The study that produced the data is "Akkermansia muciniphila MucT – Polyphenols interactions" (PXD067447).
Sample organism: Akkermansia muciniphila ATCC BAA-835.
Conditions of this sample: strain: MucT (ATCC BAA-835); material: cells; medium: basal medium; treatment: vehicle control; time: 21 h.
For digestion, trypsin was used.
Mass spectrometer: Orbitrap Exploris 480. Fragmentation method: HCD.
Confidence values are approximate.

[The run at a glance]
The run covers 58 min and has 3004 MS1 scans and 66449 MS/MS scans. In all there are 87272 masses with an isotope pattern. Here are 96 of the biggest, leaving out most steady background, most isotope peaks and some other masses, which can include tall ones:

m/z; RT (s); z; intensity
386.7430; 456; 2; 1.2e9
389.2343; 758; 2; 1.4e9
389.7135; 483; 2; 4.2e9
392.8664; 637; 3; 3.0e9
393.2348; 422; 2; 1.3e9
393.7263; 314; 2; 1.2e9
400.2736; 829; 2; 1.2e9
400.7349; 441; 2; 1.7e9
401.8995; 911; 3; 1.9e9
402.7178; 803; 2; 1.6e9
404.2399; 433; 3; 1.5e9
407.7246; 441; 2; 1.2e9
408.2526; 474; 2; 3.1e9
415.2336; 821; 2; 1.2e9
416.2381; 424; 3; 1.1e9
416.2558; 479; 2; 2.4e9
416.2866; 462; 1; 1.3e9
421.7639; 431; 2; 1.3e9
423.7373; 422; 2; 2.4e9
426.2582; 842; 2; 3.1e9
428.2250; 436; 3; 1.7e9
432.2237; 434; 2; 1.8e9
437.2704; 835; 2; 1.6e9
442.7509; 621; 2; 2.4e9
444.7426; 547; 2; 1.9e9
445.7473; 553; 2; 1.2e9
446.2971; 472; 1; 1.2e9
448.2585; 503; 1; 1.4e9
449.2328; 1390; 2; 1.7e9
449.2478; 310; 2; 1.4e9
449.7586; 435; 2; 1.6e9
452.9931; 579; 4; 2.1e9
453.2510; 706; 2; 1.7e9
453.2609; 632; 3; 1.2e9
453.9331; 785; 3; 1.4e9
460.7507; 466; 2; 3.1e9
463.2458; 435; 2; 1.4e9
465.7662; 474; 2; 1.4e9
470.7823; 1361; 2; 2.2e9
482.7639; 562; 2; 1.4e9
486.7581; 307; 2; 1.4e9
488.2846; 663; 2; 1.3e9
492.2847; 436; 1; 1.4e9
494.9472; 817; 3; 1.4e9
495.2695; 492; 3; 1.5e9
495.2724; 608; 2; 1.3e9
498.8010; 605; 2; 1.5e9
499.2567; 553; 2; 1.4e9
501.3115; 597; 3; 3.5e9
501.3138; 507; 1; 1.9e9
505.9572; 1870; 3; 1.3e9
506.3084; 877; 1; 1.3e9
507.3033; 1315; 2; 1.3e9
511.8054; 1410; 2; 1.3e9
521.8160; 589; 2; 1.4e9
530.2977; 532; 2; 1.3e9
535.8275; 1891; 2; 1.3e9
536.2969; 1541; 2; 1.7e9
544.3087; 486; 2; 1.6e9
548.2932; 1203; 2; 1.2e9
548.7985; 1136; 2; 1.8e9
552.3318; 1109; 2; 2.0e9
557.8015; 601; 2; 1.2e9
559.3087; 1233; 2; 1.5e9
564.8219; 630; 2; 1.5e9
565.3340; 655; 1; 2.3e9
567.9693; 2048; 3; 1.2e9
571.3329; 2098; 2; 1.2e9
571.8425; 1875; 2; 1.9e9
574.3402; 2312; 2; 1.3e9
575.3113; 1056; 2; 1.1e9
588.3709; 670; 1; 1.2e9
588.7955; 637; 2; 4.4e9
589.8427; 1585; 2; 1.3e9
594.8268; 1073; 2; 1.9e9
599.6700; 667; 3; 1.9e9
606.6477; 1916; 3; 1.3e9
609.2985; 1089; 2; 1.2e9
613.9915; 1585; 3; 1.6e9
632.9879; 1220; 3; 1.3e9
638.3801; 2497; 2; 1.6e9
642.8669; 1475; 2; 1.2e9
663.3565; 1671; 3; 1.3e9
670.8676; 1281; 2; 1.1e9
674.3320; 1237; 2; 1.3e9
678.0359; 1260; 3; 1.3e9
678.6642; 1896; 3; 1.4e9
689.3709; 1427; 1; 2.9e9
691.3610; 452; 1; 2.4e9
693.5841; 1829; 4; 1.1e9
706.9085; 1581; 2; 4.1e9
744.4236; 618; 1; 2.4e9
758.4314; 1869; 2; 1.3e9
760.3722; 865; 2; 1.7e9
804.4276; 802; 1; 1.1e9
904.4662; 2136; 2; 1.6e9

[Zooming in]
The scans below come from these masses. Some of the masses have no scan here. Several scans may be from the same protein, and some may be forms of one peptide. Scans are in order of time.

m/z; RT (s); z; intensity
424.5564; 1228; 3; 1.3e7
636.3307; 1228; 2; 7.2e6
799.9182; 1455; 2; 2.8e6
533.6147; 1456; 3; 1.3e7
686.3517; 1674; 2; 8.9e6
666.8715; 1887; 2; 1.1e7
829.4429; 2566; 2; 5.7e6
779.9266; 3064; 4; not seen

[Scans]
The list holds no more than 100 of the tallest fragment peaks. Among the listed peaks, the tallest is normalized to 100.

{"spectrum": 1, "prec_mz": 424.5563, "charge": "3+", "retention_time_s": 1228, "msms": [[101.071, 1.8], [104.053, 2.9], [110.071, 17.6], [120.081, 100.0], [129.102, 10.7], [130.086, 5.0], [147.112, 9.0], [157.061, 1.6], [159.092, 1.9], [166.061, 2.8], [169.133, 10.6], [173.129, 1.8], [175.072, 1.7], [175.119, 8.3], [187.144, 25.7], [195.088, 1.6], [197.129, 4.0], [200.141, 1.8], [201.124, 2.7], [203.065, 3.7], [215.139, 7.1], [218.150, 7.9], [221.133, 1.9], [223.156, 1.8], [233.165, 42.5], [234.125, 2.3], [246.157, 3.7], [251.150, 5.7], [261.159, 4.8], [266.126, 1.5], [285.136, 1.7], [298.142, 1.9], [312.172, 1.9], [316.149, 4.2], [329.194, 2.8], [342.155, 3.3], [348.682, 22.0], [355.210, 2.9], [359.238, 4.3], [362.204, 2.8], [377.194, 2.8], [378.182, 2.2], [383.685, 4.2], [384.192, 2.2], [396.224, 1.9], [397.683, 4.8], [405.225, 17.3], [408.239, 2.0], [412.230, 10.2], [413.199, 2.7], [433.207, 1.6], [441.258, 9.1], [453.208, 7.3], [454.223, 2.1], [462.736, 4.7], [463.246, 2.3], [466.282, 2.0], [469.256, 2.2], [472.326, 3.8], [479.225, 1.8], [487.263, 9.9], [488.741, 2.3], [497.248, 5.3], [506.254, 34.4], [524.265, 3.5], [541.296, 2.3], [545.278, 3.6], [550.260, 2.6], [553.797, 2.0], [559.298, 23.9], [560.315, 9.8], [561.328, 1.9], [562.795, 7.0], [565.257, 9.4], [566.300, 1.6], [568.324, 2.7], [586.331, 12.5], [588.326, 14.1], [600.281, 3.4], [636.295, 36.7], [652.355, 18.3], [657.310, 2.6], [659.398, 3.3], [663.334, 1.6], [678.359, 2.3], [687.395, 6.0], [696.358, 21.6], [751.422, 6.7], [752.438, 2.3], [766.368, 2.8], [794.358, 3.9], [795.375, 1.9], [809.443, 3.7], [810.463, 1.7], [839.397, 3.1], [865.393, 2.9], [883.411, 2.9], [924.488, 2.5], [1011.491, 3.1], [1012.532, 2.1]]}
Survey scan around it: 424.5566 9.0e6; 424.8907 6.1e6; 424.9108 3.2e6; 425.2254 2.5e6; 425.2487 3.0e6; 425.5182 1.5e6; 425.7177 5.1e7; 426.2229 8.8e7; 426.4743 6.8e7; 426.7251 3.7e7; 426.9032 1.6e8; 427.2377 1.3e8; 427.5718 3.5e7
Putative peptide: FISDIHFGHAK (99%)
Protein: Calcineurin-like phosphoesterase domain-containing protein (Amuc_1081, B2UR22)
Peak identities: 120.081 -> immonium F, 233.165 -> a2, 506.254 -> y9^2, 559.298 -> y5, 348.682 -> y6^2, 696.358 -> y6, 110.071 -> immonium H, 405.225 -> y7^2, 129.102 -> y1-H2O, 412.230 -> y4, 147.112 -> y1, 218.150 -> y2, 453.208 -> SDIH internal, 562.795 -> y10^2, 251.150 -> IH internal, 497.248 -> y9-H2O^2, 130.086 -> y1-NH3, 261.159 -> b2, 462.736 -> y8^2, 316.149 -> ISD internal, 203.065 -> SD internal, 809.443 -> y7, 342.155 -> HFG internal, 1011.491 -> y9, 355.210 -> y3, 201.124 -> y2-NH3, 454.223 -> y8-NH3^2, 223.156 -> IH-CO internal, 200.141 -> y2-H2O, 175.072 -> SD-CO internal, 285.136 -> HF internal, 195.088 -> GH internal, 266.126 -> GHA internal

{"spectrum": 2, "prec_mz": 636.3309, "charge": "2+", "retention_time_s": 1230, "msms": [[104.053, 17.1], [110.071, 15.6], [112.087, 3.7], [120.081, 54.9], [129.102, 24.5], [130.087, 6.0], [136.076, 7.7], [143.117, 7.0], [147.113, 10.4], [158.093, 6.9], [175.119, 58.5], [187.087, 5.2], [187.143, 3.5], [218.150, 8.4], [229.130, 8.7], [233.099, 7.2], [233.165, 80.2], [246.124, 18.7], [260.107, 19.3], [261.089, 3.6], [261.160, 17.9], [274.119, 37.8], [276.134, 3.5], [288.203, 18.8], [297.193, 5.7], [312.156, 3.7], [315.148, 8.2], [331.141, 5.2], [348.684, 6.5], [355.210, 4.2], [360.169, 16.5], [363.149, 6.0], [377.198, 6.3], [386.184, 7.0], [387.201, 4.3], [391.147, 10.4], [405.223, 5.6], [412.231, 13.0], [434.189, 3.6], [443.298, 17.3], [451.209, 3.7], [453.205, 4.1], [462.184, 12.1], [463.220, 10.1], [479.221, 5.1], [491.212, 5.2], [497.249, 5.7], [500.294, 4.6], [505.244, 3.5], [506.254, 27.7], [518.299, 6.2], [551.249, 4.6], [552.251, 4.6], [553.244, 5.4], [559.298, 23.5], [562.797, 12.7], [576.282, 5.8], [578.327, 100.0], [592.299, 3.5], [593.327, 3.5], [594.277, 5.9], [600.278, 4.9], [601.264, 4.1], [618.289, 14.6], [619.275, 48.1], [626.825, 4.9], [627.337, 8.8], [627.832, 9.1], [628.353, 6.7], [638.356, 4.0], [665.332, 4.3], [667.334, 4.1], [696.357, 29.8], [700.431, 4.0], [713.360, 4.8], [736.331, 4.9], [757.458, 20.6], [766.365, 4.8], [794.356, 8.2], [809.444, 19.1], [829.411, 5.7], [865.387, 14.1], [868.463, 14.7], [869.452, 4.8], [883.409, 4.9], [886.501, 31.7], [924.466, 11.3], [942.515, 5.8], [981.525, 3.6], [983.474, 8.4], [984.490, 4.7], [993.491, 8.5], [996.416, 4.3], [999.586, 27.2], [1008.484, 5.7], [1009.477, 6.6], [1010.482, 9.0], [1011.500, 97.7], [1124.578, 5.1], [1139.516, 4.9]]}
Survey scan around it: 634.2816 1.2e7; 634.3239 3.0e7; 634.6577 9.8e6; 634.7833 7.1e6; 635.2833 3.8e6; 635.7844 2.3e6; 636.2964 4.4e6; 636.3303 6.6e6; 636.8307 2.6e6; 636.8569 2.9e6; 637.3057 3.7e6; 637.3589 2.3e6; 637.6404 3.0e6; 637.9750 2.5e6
Same neutral mass as scan 1, at another charge and at about the same time. Shared peaks include scan 1's y5, y6, y6^2, y7, y7^2, y9, y9^2 and y10^2.
Putative peptide: FISDIHFGHAK (99%)
Protein: Calcineurin-like phosphoesterase domain-containing protein (Amuc_1081, B2UR22)
Peak identities: 1011.500 -> y9, 233.165 -> a2, 120.081 -> immonium F, 696.357 -> y6, 506.254 -> y9^2, 129.102 -> y1-H2O, 559.298 -> y5, 809.444 -> y7, 261.160 -> b2, 110.071 -> immonium H, 412.231 -> y4, 562.797 -> y10^2, 924.466 -> y8, 147.113 -> y1, 463.220 -> b4, 993.491 -> y9-H2O, 218.150 -> y2, 348.684 -> y6^2, 130.087 -> y1-NH3, 497.249 -> y9-H2O^2, 405.223 -> y7^2, 1124.578 -> y10, 713.360 -> b6, 355.210 -> y3
Apparently also in the isolation window: SWIEGSGLPAKK, charge 2, m/z 636.85; its peaks: 274.119 -> b2, 387.201 -> b3, 443.298 -> y4, 700.431 -> y7, 757.458 -> y8, 886.501 -> y9, 999.586 -> y10

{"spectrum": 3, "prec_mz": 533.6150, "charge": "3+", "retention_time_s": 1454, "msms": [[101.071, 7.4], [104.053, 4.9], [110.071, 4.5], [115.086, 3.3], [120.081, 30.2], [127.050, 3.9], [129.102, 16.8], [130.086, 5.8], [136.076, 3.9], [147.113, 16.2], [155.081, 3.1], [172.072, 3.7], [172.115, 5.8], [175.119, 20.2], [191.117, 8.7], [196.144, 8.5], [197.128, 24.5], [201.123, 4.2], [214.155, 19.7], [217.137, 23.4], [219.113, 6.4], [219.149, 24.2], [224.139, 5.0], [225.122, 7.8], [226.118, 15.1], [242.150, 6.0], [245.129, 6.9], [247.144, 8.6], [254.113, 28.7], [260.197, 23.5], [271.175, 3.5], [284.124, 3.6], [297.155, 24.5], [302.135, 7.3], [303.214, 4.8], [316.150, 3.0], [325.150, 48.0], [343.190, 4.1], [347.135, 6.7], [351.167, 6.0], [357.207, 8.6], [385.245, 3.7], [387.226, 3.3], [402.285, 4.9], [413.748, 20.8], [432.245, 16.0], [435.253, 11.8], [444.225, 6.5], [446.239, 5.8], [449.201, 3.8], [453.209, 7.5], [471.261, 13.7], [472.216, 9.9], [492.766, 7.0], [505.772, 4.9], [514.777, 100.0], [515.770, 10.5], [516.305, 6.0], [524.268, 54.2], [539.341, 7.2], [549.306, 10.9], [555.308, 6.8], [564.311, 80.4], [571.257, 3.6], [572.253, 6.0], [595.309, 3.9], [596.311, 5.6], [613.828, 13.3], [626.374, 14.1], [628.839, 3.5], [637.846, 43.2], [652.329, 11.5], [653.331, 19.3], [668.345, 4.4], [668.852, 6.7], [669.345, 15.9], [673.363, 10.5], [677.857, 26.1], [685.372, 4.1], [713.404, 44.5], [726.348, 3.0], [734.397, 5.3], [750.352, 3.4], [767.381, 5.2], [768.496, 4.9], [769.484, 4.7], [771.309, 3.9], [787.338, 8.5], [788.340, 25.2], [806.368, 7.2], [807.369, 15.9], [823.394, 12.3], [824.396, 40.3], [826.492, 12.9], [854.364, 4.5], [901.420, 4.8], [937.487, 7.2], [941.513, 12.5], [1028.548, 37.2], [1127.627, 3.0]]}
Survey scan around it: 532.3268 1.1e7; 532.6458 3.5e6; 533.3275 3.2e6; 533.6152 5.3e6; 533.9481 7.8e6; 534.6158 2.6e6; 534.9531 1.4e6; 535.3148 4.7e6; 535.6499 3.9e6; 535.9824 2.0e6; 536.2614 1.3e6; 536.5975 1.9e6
Putative peptide: MIQELDLAPGERAR (90%)
Protein: Calcineurin-like phosphoesterase domain-containing protein (Amuc_1081, B2UR22)
Peak identities: 677.857 -> y12^2, 217.137 -> a2, 175.119 -> y1, 669.345 -> y12-NH3^2, 613.828 -> y11^2, 435.253 -> y8^2, 549.306 -> y10^2, 101.071 -> immonium Q, 492.766 -> y9^2, 245.129 -> b2, 668.852 -> y12-H2O^2, 734.397 -> y13^2, 104.053 -> immonium M, 668.345 -> y6-NH3, 685.372 -> y6, 343.190 -> y6^2

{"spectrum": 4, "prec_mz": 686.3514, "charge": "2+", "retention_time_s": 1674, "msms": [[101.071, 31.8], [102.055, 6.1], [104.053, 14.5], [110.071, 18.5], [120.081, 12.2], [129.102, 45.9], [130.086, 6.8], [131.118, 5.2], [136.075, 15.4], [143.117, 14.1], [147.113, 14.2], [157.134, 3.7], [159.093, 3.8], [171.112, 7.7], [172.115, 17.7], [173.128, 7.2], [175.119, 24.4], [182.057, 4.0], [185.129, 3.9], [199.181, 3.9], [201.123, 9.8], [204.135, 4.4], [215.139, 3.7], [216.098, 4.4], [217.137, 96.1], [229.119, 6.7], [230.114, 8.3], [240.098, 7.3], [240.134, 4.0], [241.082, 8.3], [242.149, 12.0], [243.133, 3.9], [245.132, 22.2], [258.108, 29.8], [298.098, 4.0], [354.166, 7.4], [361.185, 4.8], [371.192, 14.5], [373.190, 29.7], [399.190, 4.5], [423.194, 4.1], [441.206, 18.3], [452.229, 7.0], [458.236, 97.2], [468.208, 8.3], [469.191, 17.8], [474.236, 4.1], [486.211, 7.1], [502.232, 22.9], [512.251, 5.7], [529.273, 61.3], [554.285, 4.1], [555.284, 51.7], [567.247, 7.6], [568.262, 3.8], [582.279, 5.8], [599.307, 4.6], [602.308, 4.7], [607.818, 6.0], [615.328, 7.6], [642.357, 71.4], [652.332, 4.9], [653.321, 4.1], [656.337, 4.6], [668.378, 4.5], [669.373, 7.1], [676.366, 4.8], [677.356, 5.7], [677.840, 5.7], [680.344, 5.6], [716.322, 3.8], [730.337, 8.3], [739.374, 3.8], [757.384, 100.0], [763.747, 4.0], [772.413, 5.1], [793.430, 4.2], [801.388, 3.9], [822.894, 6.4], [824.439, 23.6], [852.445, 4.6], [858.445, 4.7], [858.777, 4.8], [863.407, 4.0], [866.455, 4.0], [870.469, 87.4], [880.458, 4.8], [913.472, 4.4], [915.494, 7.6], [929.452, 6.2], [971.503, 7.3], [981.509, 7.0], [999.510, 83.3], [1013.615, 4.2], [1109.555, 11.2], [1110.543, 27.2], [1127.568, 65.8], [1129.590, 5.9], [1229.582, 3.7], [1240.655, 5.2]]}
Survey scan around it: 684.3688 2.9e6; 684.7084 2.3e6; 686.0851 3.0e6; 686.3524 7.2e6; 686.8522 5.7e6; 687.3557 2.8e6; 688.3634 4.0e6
Against scan 3, the neutral mass is about 227.13 Da lighter. The peaks in common include scan 3's b2 and y1. Shifted by that mass: scan 3's y6 to 458.236 (y4 here).
Putative peptide: MIQELDLAPGER (99%)
Protein: Calcineurin-like phosphoesterase domain-containing protein (Amuc_1081, B2UR22)
Peak identities: 757.384 -> y7, 458.236 -> y4, 217.137 -> a2, 870.469 -> y8, 999.510 -> y9, 642.357 -> y6, 1127.568 -> y10, 529.273 -> y5, 555.284 -> y10-H2O^2, 101.071 -> immonium Q, 258.108 -> QE internal, 373.190 -> b3, 1110.543 -> y10-NH3, 175.119 -> y1, 502.232 -> b4, 245.132 -> b2, 441.206 -> y4-NH3, 371.192 -> IQE internal, 104.053 -> immonium M, 242.149 -> IQ internal, 1109.555 -> y10-H2O, 201.123 -> LD-CO internal, 230.114 -> QE-CO internal, 240.098 -> QE-H2O internal, 981.509 -> y9-H2O, 229.119 -> LD internal, 102.055 -> immonium E, 677.840 -> prec-NH3^2, 512.251 -> y5-NH3, 1240.655 -> y11, 361.185 -> y3, 474.236 -> a4, 185.129 -> LA internal, 243.133 -> EL internal, 739.374 -> y7-H2O, 215.139 -> EL-CO internal, 157.134 -> LA-CO internal

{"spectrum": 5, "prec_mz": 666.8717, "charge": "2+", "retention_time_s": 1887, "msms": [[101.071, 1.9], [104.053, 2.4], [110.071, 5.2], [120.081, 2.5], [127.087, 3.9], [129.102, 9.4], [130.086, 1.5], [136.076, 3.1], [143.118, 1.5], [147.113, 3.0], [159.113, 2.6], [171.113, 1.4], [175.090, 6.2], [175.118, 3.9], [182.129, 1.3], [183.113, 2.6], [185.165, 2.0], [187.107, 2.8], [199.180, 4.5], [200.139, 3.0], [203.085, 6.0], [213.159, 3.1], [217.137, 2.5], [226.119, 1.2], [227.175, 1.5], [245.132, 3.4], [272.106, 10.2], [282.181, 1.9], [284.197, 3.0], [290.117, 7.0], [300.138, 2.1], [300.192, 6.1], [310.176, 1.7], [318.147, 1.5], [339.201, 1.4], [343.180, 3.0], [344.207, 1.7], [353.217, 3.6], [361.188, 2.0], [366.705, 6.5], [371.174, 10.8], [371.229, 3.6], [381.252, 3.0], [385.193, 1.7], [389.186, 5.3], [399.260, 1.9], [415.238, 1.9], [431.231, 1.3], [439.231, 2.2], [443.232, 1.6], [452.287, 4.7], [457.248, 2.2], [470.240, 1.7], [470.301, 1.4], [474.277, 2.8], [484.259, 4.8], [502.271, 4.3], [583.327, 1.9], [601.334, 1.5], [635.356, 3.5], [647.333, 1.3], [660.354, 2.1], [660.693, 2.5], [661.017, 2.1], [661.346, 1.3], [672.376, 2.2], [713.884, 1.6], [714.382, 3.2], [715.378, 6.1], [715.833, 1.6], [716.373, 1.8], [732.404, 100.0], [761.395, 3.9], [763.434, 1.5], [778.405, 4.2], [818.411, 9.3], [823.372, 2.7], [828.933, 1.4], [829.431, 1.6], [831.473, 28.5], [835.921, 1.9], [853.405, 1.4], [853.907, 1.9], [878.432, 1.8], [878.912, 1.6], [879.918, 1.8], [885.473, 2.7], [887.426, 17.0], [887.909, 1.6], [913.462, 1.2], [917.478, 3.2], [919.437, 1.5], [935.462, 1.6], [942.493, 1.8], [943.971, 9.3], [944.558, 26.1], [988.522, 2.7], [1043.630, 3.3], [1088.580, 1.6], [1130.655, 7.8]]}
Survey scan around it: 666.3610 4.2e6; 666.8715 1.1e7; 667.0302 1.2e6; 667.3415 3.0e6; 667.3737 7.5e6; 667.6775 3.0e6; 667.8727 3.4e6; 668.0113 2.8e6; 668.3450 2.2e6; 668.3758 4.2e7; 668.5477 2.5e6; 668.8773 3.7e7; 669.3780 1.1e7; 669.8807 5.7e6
Putative peptide: AMSVLVPPVYTR (99%)
Protein: Calcineurin-like phosphoesterase domain-containing protein (Amuc_1081, B2UR22)
Peak identities: 732.404 -> y6, 831.473 -> y7, 944.558 -> y8, 371.174 -> b4-H2O, 272.106 -> b3-H2O, 1130.655 -> y10, 290.117 -> b3, 366.705 -> y6^2, 175.090 -> a2, 300.192 -> SVL internal, 715.378 -> y6-NH3, 203.085 -> b2, 389.186 -> b4, 484.259 -> b5-H2O, 502.271 -> b5, 175.118 -> y1, 635.356 -> y5, 1043.630 -> y9, 136.076 -> immonium Y, 213.159 -> VL internal, 474.277 -> a5, 187.107 -> SV internal, 159.113 -> SV-CO internal, 104.053 -> immonium M, 439.231 -> y3, 300.138 -> MSV-H2O internal, 185.165 -> VL-CO internal, 361.188 -> a4, 583.327 -> b6-H2O, 282.181 -> SVL-H2O internal, 399.260 -> SVLV internal, 601.334 -> b6, 318.147 -> MSV internal, 431.231 -> MSVL internal

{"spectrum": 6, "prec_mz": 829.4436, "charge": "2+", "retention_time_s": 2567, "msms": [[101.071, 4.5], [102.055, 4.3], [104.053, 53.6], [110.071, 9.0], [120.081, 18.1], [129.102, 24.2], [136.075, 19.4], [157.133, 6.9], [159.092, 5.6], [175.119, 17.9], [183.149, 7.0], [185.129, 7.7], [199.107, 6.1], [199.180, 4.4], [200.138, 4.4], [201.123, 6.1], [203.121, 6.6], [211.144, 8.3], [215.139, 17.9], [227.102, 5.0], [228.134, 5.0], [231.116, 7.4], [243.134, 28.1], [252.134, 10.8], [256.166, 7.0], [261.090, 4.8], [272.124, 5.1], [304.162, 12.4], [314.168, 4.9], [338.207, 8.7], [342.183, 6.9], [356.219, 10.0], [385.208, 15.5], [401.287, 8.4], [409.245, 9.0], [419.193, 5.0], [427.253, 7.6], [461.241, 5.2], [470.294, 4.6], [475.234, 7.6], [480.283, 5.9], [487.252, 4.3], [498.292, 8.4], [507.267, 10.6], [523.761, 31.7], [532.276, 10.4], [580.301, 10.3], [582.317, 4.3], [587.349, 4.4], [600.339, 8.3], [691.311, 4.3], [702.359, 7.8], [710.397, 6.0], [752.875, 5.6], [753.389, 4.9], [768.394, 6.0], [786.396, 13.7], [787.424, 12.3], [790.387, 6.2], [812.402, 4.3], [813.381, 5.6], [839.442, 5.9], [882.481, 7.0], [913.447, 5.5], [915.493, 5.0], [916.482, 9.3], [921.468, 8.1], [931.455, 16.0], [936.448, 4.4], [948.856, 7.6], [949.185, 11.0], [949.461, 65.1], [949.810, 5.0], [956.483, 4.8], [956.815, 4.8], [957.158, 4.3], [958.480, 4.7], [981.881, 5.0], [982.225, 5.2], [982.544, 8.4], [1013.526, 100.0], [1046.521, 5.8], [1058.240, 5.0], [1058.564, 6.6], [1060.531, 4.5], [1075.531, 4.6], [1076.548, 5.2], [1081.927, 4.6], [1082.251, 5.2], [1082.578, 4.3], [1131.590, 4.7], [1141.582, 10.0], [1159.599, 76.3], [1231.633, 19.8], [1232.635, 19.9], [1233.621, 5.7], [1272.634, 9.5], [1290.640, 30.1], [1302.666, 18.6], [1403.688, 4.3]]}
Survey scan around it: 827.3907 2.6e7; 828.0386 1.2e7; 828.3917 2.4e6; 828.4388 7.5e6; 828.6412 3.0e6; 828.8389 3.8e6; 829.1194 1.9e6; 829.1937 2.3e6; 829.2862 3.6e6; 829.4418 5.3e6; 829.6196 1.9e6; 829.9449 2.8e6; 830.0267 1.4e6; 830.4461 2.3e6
Putative peptide: ELIAAFPEAEADLLR (99%)
Protein: Calcineurin-like phosphoesterase domain-containing protein (Amuc_1081, B2UR22)
Peak identities: 1013.526 -> y9, 243.134 -> b2, 1232.635 -> y11 isotope, 1231.633 -> y11, 1302.666 -> y12, 120.081 -> immonium F, 215.139 -> a2, 175.119 -> y1, 787.424 -> y7, 507.267 -> y9^2, 356.219 -> b3, 916.482 -> y8, 409.245 -> b4-H2O, 338.207 -> b3-H2O, 498.292 -> b5, 401.287 -> y3, 427.253 -> b4, 256.166 -> IAA internal, 480.283 -> b5-H2O, 272.124 -> AEA internal, 470.294 -> a5, 587.349 -> y5, 102.055 -> a1

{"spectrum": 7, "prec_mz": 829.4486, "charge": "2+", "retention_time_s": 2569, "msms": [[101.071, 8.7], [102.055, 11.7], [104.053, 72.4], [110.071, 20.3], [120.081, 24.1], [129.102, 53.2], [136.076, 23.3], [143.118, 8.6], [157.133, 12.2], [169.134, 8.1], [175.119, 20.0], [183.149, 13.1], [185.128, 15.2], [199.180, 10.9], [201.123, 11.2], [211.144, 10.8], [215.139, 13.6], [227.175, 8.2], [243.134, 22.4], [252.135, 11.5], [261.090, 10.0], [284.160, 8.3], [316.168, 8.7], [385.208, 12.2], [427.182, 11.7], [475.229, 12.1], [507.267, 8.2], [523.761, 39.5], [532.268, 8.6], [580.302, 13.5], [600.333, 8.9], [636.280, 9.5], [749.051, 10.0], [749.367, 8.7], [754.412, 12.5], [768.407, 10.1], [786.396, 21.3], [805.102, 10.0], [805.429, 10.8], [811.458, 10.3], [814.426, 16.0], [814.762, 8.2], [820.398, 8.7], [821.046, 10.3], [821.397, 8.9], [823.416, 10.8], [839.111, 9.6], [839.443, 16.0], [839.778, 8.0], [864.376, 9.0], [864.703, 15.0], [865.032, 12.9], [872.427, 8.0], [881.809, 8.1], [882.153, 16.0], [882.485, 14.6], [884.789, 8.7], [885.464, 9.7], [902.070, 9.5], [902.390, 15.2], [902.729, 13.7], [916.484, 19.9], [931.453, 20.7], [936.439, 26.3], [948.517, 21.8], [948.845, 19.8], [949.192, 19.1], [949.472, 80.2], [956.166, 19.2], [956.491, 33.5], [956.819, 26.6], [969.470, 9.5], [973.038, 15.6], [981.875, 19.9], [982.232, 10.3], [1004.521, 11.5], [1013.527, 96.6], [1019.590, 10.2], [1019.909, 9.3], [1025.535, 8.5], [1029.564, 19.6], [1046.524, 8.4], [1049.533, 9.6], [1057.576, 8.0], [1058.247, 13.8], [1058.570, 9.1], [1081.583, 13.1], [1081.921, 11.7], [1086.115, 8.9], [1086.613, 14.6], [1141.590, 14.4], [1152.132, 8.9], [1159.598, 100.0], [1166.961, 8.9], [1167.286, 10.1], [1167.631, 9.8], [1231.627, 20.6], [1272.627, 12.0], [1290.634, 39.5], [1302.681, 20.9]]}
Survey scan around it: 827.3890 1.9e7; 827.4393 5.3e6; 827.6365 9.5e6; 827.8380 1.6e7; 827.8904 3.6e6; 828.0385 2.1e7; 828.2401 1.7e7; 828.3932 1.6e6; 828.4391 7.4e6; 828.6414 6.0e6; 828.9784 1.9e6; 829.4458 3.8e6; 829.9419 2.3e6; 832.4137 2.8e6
The same precursor as scan 6 and at about the same time. Recurring here: scan 6's b2, y1, y9, y9^2, y11 and y12.
Putative peptide: ELIAAFPEAEADLLR (90%)
Protein: Calcineurin-like phosphoesterase domain-containing protein (Amuc_1081, B2UR22)
Peak identities: 1013.527 -> y9, 120.081 -> immonium F, 243.134 -> b2, 1302.681 -> y12, 1231.627 -> y11, 175.119 -> y1, 215.139 -> a2, 102.055 -> a1, 507.267 -> y9^2

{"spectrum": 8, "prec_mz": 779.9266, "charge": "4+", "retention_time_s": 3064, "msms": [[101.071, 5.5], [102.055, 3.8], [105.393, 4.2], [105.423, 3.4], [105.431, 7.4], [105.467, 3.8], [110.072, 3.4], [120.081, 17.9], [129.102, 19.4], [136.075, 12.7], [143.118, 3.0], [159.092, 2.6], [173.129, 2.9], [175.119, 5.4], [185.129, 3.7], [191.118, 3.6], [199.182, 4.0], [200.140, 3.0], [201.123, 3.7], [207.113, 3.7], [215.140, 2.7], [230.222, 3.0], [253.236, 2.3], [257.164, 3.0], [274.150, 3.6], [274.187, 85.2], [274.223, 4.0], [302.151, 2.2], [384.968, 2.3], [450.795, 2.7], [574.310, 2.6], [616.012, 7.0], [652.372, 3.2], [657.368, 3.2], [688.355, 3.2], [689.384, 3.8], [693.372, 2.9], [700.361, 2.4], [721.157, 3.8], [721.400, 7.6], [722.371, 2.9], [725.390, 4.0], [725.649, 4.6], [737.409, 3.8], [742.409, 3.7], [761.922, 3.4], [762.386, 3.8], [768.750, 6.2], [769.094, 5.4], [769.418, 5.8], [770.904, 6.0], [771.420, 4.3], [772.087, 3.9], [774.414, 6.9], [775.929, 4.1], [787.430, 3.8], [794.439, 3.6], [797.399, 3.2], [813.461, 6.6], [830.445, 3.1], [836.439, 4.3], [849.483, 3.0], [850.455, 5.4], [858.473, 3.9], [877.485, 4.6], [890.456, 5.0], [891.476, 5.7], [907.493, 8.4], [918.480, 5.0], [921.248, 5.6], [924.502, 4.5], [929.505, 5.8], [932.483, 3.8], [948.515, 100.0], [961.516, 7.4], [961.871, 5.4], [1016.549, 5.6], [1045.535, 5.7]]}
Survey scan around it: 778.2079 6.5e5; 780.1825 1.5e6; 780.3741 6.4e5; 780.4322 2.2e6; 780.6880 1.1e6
Putative peptide: none found

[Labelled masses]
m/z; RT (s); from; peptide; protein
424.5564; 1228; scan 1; FISDIHFGHAK; Calcineurin-like phosphoesterase domain-containing protein (B2UR22)
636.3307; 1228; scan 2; FISDIHFGHAK; Calcineurin-like phosphoesterase domain-containing protein (B2UR22)
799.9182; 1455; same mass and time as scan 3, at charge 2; MIQELDLAPGERAR; Calcineurin-like phosphoesterase domain-containing protein (B2UR22)
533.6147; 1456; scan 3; MIQELDLAPGERAR; Calcineurin-like phosphoesterase domain-containing protein (B2UR22)
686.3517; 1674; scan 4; MIQELDLAPGER; Calcineurin-like phosphoesterase domain-containing protein (B2UR22)
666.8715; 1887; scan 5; AMSVLVPPVYTR; Calcineurin-like phosphoesterase domain-containing protein (B2UR22)
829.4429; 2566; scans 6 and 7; ELIAAFPEAEADLLR; Calcineurin-like phosphoesterase domain-containing protein (B2UR22)
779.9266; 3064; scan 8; not assigned; -

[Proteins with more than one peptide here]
- Scans 1, 2, 3, 4, 5, 6 and 7: 5 peptides of Calcineurin-like phosphoesterase domain-containing protein (Amuc_1081, B2UR22). These scans cover residues 1-25, 131-145 and 152-163 of its 273 residues.